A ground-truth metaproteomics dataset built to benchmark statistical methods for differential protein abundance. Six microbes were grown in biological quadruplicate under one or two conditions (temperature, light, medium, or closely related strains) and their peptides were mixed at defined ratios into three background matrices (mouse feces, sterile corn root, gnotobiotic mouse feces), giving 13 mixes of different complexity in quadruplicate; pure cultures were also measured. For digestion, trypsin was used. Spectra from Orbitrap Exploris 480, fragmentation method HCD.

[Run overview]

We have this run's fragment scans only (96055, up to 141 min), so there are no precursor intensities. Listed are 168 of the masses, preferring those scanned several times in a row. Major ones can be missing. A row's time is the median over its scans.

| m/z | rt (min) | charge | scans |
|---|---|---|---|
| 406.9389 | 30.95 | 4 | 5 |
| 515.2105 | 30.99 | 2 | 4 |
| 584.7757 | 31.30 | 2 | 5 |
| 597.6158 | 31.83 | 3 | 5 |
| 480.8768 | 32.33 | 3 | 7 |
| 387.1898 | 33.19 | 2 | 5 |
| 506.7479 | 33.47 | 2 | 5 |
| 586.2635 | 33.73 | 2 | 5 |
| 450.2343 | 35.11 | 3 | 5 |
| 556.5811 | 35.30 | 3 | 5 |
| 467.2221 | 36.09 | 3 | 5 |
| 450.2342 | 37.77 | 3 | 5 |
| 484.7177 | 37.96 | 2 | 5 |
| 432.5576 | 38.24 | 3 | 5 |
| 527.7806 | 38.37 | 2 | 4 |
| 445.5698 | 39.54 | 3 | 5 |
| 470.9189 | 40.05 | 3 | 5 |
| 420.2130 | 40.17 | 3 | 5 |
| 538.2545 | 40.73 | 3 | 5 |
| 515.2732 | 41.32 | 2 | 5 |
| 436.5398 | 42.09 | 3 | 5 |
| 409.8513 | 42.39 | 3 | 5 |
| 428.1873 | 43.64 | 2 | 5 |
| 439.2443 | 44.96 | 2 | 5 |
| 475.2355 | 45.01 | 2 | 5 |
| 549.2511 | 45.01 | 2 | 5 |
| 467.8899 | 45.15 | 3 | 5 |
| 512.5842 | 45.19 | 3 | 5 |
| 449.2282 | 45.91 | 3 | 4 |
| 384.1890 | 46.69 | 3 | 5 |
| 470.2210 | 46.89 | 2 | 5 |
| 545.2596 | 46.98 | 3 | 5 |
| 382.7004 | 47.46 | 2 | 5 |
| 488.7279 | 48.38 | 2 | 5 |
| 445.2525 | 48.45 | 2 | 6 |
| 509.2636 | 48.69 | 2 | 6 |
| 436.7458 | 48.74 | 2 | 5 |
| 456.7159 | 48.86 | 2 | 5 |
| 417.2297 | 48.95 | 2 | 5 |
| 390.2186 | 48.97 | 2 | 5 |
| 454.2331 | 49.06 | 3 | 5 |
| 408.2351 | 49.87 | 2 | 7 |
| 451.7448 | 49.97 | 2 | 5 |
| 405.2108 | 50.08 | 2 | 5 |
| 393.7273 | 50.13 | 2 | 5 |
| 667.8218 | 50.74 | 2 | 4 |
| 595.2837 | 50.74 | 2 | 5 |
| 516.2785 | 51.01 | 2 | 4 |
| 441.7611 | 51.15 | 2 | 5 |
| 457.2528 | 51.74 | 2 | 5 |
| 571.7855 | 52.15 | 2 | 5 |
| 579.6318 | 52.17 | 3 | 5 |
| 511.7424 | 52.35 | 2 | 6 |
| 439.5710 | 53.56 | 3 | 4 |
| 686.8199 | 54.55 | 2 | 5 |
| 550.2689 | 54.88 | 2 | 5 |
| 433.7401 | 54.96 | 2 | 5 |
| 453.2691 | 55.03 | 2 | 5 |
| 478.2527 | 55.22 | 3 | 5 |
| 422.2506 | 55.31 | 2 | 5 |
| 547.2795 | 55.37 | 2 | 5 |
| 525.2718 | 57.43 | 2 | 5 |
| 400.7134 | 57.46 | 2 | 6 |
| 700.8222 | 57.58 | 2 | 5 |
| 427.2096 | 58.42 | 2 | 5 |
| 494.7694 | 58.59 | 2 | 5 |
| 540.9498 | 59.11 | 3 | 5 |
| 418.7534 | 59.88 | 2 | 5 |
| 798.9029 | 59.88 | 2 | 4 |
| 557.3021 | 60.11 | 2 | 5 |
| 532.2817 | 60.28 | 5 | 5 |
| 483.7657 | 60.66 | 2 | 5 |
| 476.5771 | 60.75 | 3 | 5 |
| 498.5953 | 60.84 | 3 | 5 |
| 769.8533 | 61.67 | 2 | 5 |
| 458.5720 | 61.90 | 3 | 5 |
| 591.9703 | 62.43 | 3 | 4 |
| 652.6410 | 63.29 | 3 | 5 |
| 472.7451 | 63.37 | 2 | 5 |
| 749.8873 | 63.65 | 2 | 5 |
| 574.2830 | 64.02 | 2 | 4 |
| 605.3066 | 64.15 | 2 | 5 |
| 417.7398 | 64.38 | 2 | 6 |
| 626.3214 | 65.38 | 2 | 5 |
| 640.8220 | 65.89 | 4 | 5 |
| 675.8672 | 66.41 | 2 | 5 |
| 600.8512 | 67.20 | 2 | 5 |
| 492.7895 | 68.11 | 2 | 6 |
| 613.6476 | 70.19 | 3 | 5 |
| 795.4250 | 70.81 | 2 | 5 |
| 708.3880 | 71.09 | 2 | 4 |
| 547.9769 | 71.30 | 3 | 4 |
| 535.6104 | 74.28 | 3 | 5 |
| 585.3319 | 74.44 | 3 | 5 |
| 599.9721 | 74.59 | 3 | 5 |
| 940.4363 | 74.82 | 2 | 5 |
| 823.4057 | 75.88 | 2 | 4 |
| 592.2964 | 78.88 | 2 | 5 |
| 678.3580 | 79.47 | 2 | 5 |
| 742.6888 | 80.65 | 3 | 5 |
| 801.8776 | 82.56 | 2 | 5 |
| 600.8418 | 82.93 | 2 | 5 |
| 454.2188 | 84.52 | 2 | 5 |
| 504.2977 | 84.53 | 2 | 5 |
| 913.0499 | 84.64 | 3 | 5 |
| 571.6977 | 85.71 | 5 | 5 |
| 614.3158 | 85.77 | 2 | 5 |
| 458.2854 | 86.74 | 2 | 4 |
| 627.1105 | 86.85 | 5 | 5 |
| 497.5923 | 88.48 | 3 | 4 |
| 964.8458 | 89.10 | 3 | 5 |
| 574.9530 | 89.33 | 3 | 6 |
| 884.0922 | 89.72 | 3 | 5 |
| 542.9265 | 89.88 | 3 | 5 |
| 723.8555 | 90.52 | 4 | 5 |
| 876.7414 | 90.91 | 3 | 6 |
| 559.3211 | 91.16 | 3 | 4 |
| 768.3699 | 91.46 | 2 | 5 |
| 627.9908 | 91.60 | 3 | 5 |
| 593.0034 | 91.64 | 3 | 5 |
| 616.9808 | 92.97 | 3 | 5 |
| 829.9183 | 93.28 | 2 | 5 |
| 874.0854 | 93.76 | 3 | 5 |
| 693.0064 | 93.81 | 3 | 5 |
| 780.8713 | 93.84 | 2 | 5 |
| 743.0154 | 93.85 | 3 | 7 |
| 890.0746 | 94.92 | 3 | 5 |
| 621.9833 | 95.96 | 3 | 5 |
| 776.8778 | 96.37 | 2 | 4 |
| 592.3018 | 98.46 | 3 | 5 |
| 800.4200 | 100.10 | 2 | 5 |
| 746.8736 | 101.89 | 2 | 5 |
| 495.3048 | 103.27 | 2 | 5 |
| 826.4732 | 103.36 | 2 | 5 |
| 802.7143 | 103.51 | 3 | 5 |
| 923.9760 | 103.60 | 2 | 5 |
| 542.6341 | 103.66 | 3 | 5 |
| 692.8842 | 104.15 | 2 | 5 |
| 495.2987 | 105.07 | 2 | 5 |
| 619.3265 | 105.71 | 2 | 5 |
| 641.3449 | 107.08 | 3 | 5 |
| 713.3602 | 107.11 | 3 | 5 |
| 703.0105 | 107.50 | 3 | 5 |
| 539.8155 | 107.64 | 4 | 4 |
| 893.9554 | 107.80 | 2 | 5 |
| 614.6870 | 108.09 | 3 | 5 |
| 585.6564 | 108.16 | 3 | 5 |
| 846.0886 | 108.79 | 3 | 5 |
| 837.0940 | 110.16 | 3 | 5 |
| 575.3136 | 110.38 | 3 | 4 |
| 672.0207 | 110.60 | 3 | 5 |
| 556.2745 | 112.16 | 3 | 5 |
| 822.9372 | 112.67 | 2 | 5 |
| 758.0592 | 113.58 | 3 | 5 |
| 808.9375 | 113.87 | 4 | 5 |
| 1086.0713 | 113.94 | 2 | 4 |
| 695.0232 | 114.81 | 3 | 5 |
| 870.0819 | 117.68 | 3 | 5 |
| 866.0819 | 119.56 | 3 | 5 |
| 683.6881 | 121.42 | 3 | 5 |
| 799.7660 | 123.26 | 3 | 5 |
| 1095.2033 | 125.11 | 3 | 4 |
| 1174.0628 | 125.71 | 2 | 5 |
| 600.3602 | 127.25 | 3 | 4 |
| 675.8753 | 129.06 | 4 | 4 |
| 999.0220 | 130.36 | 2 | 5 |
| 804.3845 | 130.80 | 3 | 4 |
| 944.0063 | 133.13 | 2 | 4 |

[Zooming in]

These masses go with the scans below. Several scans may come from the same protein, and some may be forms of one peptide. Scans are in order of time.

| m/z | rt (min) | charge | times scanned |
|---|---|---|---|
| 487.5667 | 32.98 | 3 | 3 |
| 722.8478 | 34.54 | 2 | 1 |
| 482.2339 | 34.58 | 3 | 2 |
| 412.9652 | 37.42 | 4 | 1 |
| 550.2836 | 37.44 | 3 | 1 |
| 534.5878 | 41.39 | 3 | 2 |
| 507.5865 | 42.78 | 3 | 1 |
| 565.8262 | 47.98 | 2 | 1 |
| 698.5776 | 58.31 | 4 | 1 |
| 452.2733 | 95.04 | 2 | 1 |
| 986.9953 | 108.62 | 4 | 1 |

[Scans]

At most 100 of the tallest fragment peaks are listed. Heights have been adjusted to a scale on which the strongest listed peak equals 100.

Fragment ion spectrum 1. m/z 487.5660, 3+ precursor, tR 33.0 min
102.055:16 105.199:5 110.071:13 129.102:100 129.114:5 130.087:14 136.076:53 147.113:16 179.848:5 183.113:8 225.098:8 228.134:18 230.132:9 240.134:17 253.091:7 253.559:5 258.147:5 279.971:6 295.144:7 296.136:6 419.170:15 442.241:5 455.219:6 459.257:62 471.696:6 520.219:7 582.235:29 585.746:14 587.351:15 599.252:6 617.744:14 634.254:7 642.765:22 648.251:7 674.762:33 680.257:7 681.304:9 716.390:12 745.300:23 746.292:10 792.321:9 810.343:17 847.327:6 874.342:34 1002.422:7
Assignment: M(ox)RDYYEKPSQK - high
Peak assignments:
147.11 y1
459.26 y4
230.13 y4++
587.35 y5
716.39 y6
419.17 b3
582.24 b4
745.30 b5
874.34 b6
129.10 y1-H2O
130.09 y1-NH3
258.15 y2-NH3
681.30 b5-CH4SO
810.34 b6-CH4SO
102.06 immonium E
129.11 immonium R
136.08 immonium Y

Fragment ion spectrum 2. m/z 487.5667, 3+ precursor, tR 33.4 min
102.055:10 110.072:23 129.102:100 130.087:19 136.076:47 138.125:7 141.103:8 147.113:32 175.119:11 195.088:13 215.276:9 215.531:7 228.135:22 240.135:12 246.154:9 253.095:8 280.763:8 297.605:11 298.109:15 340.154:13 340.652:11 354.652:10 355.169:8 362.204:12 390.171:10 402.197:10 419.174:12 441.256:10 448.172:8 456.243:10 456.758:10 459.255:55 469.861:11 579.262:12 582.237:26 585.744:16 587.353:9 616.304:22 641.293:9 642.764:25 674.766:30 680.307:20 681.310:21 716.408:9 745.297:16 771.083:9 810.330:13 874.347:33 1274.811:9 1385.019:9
The same precursor as scan 1 and at about the same time. The peaks in common include that scan's b3, b4, b5, b6, y1, y4 and y5.
Assignment: M(ox)RDYYEKPSQK - high
Peak assignments:
147.11 y1
362.20 y3
459.26 y4
587.35 y5
716.41 y6
419.17 b3
582.24 b4
745.30 b5
874.35 b6
129.10 y1-H2O
130.09 y1-NH3
102.06 immonium E
136.08 immonium Y

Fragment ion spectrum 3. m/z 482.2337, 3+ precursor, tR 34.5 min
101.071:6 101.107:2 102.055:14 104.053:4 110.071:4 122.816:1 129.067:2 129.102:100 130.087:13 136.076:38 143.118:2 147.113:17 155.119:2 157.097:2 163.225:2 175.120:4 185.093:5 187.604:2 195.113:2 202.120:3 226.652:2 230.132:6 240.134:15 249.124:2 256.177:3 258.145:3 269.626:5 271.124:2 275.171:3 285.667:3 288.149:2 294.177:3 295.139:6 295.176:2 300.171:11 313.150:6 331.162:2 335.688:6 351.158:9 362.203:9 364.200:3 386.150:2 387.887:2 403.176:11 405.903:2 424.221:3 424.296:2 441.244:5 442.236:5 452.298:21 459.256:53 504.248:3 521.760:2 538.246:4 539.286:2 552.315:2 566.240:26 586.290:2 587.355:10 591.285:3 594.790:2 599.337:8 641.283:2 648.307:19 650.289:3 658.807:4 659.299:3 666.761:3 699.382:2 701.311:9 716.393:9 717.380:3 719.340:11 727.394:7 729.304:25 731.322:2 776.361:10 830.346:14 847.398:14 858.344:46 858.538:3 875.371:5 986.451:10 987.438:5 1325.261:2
Against scan 1, this peptide measures about 16.00 Da lighter. The peaks in common include that scan's y1, y4, y4++, y5 and y6. Shifted by that mass: that scan's b3 to 403.18, b4 to 566.24, b5 to 729.30, b6 to 858.34.
Assignment: MRDYYEKPSQK - high
Peak assignments:
147.11 y1
275.17 y2
362.20 y3
459.26 y4
230.13 y4++
587.36 y5
294.18 y5++
716.39 y6
521.76 y8++
288.15 b2
403.18 b3
566.24 b4
729.30 b5
858.34 b6
986.45 b7
129.10 y1-H2O
130.09 y1-NH3
258.15 y2-NH3
441.24 y4-H2O
442.24 y4-NH3
285.67 y5-NH3++
271.12 b2-NH3
386.15 b3-NH3
641.28 b10-NH3++
538.25 a4
701.31 a5
830.35 a6
157.10 int. PS-CO
185.09 int. PS
295.14 int. PSQ-H2O
313.15 int. PSQ
101.07 immonium Q
101.11 immonium K
102.06 immonium E
104.05 immonium M
136.08 immonium Y
Likely also present: RVPVM(ox)AGAGSNNTR, 3+, precursor 482.58. Ions: y1 175.12, b2 256.18, b4 452.30, y4 504.25, y5 591.29, b5 599.34, y6 648.31, y7 719.34, b7 727.39, y8 776.36, y9 847.40

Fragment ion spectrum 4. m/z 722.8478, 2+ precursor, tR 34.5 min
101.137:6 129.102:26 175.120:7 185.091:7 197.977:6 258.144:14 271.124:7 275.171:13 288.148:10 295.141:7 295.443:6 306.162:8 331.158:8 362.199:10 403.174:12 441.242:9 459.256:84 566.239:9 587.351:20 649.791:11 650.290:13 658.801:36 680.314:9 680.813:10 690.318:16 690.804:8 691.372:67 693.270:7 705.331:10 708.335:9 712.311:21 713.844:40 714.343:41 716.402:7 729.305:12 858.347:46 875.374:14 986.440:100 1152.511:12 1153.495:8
The same neutral mass as scan 3, in a different charge state and at about the same time. Shared peaks include that scan's b5, b6, b7, y2, y3, y4, y5 and y6.
Assignment: MRDYYEKPSQK - high
Peak assignments:
275.17 y2
362.20 y3
459.26 y4
587.35 y5
716.40 y6
288.15 b2
403.17 b3
566.24 b4
729.31 b5
858.35 b6
986.44 b7
649.79 b10++
129.10 y1-H2O
258.14 y2-NH3
441.24 y4-H2O
271.12 b2-NH3
1152.51 b9-H2O
1153.50 b9-NH3
713.84 prec-H2O++
714.34 prec-NH3++
185.09 int. PS
650.29 b10++ isotope

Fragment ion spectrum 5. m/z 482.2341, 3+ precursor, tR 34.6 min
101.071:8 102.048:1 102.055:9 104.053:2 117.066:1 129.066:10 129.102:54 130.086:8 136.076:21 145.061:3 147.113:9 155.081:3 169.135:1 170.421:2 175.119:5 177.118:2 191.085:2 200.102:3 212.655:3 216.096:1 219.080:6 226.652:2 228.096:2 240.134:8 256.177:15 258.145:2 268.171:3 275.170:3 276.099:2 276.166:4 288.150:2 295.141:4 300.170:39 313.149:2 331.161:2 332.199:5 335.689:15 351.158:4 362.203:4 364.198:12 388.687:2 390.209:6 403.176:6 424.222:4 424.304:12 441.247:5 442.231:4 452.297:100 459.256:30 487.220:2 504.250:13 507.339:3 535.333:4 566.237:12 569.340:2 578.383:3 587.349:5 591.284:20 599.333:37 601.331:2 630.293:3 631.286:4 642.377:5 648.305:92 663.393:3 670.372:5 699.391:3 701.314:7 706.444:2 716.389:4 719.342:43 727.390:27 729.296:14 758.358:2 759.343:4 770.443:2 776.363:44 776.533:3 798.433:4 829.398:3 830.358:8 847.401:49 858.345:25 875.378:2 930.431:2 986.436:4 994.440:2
The same neutral mass as scan 4, at another charge and at about the same time. Recurring here: that scan's b5, b6, b7, y2, y3, y4, y5 and y6.
Assignment: MRDYYEKPSQK - high
Peak assignments:
147.11 y1
275.17 y2
362.20 y3
459.26 y4
587.35 y5
716.39 y6
288.15 b2
403.18 b3
566.24 b4
729.30 b5
858.35 b6
986.44 b7
129.10 y1-H2O
130.09 y1-NH3
258.15 y2-NH3
441.25 y4-H2O
442.23 y4-NH3
569.34 y5-H2O
101.07 immonium Q
102.06 immonium E
104.05 immonium M
136.08 immonium Y
Likely also present: RVPVM(ox)AGAGSNNTR, 3+, precursor 482.58. Ions: y1 175.12, b2 256.18, y2 276.17, y3 390.21, b4 452.30, y4 504.25, y5 591.28, b5 599.33, y6 648.31, b6 670.37, y7 719.34, b7 727.39, y8 776.36, y9 847.40, y10 994.44

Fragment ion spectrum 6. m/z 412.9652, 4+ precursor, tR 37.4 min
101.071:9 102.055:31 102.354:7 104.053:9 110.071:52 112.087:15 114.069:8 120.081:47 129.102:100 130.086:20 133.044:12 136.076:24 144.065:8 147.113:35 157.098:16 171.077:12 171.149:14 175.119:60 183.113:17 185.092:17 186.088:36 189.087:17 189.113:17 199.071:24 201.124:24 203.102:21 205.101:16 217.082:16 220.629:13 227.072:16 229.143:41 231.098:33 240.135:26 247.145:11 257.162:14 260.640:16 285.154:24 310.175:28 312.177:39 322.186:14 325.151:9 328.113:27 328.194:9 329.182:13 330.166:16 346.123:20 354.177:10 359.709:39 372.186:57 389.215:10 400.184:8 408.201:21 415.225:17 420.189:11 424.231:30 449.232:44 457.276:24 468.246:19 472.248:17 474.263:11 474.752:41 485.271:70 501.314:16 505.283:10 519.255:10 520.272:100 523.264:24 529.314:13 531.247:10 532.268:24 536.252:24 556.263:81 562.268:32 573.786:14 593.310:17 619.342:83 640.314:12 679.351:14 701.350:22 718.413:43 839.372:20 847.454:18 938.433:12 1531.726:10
Assignment: KQDITDTEVVAHHR - high
Peak assignments:
175.12 y1
312.18 y2
449.23 y3
520.27 y4
260.64 y4++
619.34 y5
310.18 y5++
718.41 y6
359.71 y6++
847.45 y7
424.23 y7++
474.75 y8++
532.27 y9++
257.16 b2
372.19 b3
485.27 b4
701.35 b6
415.23 y7-H2O++
523.26 y9-H2O++
573.79 y10-H2O++
240.14 b2-NH3
120.08 b2-H2O++
354.18 b3-H2O
468.25 b4-NH3
457.28 a4
189.09 int. TD-CO
199.07 int. TD-H2O
203.10 int. TE-CO
217.08 int. TD
231.10 int. TE
328.11 int. DTE-H2O
330.17 int. DIT
346.12 int. DTE
101.07 immonium Q
102.06 immonium E
110.07 immonium H
112.09 immonium R-NH3

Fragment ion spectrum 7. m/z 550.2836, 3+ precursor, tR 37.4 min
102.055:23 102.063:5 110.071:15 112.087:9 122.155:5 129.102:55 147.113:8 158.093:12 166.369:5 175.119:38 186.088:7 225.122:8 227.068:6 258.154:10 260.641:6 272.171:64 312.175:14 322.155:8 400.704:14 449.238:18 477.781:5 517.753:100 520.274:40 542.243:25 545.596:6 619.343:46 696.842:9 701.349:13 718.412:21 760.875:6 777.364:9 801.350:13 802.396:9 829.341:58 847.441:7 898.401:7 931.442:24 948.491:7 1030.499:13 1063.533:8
Same neutral mass as scan 6, at another charge and at about the same time. Shared peaks include that scan's y1, y2, y3, y4, y4++, y5, y6 and y7.
Assignment: KQDITDTEVVAHHR - high
Peak assignments:
175.12 y1
312.18 y2
449.24 y3
225.12 y3++
520.27 y4
260.64 y4++
619.34 y5
718.41 y6
847.44 y7
948.49 y8
1063.53 y9
696.84 y12++
760.88 y13++
701.35 b6
802.40 b7
931.44 b8
1030.50 b9
158.09 y1-NH3
102.06 immonium E
110.07 immonium H
112.09 immonium R-NH3

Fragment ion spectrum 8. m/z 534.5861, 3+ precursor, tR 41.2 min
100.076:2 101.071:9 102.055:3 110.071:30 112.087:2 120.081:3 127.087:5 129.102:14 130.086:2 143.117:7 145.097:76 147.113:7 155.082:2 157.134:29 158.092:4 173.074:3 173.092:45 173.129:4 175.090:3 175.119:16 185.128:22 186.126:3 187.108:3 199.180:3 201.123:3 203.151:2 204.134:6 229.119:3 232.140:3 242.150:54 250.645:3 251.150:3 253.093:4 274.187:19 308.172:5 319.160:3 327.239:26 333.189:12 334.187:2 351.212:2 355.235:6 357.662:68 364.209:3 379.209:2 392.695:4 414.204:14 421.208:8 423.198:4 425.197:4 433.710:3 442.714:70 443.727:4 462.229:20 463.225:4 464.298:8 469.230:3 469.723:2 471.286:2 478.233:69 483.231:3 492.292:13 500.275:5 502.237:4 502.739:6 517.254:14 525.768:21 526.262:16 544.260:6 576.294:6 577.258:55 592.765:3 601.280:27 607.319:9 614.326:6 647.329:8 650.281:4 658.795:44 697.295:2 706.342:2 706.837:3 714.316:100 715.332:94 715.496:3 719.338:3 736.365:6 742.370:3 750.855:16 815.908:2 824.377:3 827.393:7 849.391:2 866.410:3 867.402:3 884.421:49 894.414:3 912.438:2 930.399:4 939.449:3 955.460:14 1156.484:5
Assignment: TALDNSDRDNPEVR - high
Peak assignments:
175.12 y1
274.19 y2
250.65 y4++
614.33 y5
544.26 y9++
601.28 y10++
658.80 y11++
715.33 y12++
750.86 y13++
173.09 b2
714.32 b13++
158.09 y1-NH3
592.77 y10-NH3++
650.28 y11-NH3++
155.08 b2-H2O
145.10 a2
483.23 int. RDNP
102.06 immonium E
112.09 immonium R-NH3

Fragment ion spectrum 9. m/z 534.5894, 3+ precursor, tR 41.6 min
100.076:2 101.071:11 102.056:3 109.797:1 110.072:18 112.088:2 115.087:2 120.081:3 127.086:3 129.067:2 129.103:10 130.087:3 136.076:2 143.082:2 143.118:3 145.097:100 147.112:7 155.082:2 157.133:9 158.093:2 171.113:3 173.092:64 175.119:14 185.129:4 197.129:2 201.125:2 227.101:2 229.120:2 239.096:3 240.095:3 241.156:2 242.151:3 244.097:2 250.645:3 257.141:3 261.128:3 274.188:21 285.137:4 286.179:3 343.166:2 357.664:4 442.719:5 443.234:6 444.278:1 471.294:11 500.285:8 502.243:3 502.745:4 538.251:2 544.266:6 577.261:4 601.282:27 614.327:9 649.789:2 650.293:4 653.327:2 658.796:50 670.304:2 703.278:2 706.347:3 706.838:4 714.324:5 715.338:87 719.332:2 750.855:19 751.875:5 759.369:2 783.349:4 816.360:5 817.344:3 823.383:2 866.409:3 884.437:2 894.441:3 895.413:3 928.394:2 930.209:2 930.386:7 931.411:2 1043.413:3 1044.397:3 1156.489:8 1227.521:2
Same precursor as scan 8 and at about the same time. Recurring here: scan 8's y2, y4++, y5, y9++, y10++, y11++, y12++ and y13++.
Assignment: TALDNSDRDNPEVR - high
Peak assignments:
175.12 y1
274.19 y2
500.29 y4
250.65 y4++
614.33 y5
443.23 y7++
544.27 y9++
601.28 y10++
658.80 y11++
715.34 y12++
750.86 y13++
173.09 b2
286.18 b3
714.32 b13++
158.09 y1-NH3
649.79 y11-H2O++
155.08 b2-H2O
145.10 a2
157.13 int. AL-CO
185.13 int. AL
201.13 int. LD-CO
227.10 int. PE
229.12 int. LD
102.06 immonium E
112.09 immonium R-NH3

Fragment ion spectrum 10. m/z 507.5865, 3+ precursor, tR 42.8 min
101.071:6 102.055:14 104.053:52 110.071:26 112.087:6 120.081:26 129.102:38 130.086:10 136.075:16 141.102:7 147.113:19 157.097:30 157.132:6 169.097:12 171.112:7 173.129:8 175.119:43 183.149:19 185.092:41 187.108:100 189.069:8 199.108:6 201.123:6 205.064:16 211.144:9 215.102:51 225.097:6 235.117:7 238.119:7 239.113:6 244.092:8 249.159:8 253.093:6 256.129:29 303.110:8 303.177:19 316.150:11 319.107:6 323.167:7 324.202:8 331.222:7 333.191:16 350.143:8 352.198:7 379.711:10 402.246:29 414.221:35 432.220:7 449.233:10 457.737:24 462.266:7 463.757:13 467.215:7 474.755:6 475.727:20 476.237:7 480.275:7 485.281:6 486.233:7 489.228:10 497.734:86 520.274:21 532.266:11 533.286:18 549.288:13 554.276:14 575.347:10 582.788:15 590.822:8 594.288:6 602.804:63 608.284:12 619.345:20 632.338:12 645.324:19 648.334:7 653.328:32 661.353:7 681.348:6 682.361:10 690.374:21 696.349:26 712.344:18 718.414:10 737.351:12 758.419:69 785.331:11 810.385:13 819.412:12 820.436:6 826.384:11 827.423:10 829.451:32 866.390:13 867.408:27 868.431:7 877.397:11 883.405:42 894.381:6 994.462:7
Compared with scan 7, the neutral mass is about 128.09 Da lighter. Shared peaks include that scan's y1, y3, y4, y5 and y6.
Assignment: QDITDTEVVAHHR - fairly high
Peak assignments:
175.12 y1
449.23 y3
520.27 y4
619.35 y5
718.41 y6
474.76 y8++
532.27 y9++
582.79 y10++
244.09 b2
829.45 y7-H2O
785.33 b7-H2O
101.07 a1
102.06 immonium E
110.07 immonium H
112.09 immonium R-NH3
Likely also present: MGNYM(ox)VQR, 2+, precursor 507.73. Ions: b2 189.07, b3 303.11, y2 303.18, y3 402.25, y5 712.34, y6 826.38, y7 883.41

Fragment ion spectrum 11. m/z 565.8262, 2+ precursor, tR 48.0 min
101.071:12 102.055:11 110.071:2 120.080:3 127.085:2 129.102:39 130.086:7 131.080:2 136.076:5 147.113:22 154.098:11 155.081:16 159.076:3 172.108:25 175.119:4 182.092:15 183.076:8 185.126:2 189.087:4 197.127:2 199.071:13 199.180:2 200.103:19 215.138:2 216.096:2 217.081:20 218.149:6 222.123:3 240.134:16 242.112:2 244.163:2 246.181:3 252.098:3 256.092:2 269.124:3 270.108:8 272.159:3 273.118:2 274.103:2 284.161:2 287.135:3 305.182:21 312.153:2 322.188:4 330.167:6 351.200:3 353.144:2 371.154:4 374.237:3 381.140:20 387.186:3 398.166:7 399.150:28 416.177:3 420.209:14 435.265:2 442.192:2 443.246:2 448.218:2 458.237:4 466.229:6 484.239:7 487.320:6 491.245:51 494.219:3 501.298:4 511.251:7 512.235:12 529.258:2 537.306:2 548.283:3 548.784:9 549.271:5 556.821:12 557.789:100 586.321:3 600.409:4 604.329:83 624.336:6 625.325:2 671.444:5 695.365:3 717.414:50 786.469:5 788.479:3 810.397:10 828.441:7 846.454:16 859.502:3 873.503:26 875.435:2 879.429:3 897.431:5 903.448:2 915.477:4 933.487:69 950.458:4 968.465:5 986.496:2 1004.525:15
Assignment: EKSDALLQVK - fairly high
Peak assignments:
147.11 y1
246.18 y2
374.24 y3
487.32 y4
600.41 y5
671.44 y6
786.47 y7
873.50 y8
501.30 y9++
443.25 b8++
129.10 y1-H2O
130.09 y1-NH3
240.13 b2-H2O
442.19 b4-H2O
102.06 a1
556.82 prec-H2O++
101.07 immonium Q
Likely also present: QASEIIADSAK, 2+, precursor 566.79. Ions: b2 200.10, y2 218.15, b3 287.14, y3 305.18, b4 416.18, y4 420.21, y5 491.25, b5 529.26, y6 604.33, y7 717.41, y8 846.45, y9 933.49, y10 1004.53

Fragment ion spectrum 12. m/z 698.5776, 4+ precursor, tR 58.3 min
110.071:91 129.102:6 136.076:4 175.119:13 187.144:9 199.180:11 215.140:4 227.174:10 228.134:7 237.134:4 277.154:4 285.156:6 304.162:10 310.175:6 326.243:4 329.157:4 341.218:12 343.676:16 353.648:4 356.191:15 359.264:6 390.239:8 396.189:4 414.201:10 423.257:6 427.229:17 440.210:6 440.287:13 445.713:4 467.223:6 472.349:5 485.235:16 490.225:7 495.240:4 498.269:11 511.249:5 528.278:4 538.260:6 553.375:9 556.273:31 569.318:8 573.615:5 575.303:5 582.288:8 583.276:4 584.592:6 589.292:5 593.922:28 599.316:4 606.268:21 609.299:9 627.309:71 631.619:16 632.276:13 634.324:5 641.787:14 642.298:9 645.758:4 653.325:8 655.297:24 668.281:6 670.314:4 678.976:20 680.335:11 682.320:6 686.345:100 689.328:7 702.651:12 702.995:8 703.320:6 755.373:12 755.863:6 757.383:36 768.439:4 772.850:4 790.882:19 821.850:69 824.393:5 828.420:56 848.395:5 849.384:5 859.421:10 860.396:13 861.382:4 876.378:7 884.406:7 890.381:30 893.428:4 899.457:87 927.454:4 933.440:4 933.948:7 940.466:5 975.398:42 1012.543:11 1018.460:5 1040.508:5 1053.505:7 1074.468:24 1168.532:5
Assignment: RGDESSLDDVHAGSTDHLAAAPVGEER - high
Peak assignments:
175.12 y1
304.16 y2
490.23 y4
589.29 y5
686.35 y6
343.68 y6++
757.38 y7
828.42 y8
899.46 y9
1012.54 y10
575.30 y11++
755.37 y15++
790.88 y16++
859.42 y17++
329.16 b3
975.40 b9
1074.47 b10
606.27 b11++
641.79 b12++
821.85 b16++
890.38 b17++
593.92 b17+++
631.62 b18+++
655.30 b19+++
678.98 b20+++
702.65 b21+++
237.13 int. VH
467.22 int. TDHL
110.07 immonium H

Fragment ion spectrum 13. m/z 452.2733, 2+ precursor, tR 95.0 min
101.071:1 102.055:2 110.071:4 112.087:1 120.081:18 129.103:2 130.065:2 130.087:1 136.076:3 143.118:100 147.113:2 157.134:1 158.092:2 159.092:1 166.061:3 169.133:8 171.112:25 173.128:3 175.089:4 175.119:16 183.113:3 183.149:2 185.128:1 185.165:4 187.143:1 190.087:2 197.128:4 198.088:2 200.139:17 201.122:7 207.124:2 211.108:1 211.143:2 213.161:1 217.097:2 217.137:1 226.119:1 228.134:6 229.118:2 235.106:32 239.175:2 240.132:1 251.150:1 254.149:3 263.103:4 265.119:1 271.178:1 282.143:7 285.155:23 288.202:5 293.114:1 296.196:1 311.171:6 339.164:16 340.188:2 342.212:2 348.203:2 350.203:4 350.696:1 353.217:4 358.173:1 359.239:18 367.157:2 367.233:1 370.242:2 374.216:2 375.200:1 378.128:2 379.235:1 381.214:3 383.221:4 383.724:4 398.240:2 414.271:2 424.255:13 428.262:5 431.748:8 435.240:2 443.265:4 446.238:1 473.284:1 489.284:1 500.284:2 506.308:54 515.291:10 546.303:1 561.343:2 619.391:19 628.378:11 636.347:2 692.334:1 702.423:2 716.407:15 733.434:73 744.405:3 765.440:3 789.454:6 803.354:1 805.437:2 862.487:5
Assignment: GINLFAIR - high
Peak assignments:
175.12 y1
288.20 y2
359.24 y3
506.31 y4
619.39 y5
733.43 y6
171.11 b2
285.16 b3
398.24 b4
158.09 y1-NH3
271.18 y2-NH3
342.21 y3-NH3
489.28 y4-NH3
716.41 y6-NH3
381.21 b4-NH3
143.12 a2
370.24 a4
443.27 prec-H2O++
157.13 int. AI-CO
185.13 int. AI
200.14 int. IN-CO
228.13 int. IN
375.20 int. NLF
446.24 int. NLFA
112.09 immonium R-NH3
120.08 immonium F
Likely also present: DFDIPHLSPVGR, 3+, precursor 451.57. Ions: b2 263.10, b3 378.13, y4 428.26, y5 515.29, y6 628.38, y7 765.44, y8 862.49

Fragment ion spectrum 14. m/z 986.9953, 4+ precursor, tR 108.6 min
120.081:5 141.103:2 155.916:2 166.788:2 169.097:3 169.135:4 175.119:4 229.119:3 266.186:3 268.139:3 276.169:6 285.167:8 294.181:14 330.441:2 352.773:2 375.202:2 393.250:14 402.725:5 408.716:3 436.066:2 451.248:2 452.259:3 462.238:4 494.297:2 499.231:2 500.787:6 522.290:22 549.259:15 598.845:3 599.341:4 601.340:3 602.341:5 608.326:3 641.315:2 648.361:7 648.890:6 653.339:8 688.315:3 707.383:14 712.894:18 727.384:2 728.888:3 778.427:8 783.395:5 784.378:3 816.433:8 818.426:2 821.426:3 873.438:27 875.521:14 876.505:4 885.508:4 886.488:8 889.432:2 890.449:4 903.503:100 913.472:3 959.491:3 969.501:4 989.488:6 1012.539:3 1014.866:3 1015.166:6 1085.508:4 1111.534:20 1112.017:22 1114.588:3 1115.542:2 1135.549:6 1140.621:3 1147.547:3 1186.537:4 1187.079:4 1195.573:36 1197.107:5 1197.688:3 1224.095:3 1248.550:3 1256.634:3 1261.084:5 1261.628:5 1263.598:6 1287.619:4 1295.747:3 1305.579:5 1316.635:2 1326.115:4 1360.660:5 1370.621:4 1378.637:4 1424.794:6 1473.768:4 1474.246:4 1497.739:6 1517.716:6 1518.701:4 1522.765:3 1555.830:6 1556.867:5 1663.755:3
Assignment: QRPPEVPVPPVVEMPAPPVHQADVDQFDGPAVSGETR - high
Peak assignments:
175.12 y1
276.17 y2
462.24 y4
549.26 y5
816.43 y8
408.72 y8++
873.44 y9
1135.55 y11
1263.60 y12
1378.64 y13
1663.76 y16
1111.53 y21++
1195.57 y23++
1261.08 y24++
285.17 b2
608.33 b5
707.38 b6
402.73 b7++
903.50 b8
452.26 b8++
500.79 b9++
598.85 b11++
1295.75 b12
1424.79 b13
712.89 b13++
1555.83 b14
778.43 b14++
1187.08 y23-NH3++
1316.64 y25-H2O++
268.14 b2-NH3
885.51 b8-H2O
886.49 b8-NH3
818.43 b15-NH3++
141.10 int. PA-CO
169.10 int. PA
229.12 int. EV
294.18 int. PVP
393.25 int. VPVP
522.29 int. PEVPV
653.34 int. PPVVEM
120.08 immonium F

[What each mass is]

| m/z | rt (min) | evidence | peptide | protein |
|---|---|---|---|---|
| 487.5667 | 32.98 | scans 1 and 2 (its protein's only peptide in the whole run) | M(ox)RDYYEKPSQK | rpsU2 (rests on one peptide) |
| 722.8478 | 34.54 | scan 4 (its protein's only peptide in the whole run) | MRDYYEKPSQK | rpsU2 (rests on one peptide) |
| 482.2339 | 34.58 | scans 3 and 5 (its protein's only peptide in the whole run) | MRDYYEKPSQK | rpsU2 (rests on one peptide) |
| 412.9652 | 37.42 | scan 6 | KQDITDTEVVAHHR | Transmembrane protein (Q1MLX1) |
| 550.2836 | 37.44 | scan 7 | KQDITDTEVVAHHR | Transmembrane protein (Q1MLX1) |
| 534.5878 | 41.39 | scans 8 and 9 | TALDNSDRDNPEVR | Transmembrane protein (Q1MLX1) |
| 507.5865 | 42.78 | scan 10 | QDITDTEVVAHHR | Transmembrane protein (Q1MLX1) |
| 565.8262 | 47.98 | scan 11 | EKSDALLQVK | Transmembrane protein (Q1MLX1) |
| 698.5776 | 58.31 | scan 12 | RGDESSLDDVHAGSTDHLAAAPVGEER | Transmembrane protein (Q1MLX1) |
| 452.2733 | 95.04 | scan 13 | GINLFAIR | Transmembrane protein (Q1MLX1) |
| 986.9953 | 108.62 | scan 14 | QRPPEVPVPPVVEMPAPPVHQADVDQFDGPAVSGETR | Transmembrane protein (Q1MLX1) |

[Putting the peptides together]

- Scans 6, 7, 8, 9, 10, 11, 12, 13 and 14: 7 peptides of Transmembrane protein (RL0538, Q1MLX1, Rhizobium johnstonii). These scans cover residues 10-23, 40-53, 75-111, 119-145, 349-358 and 383-390 of its 395 residues.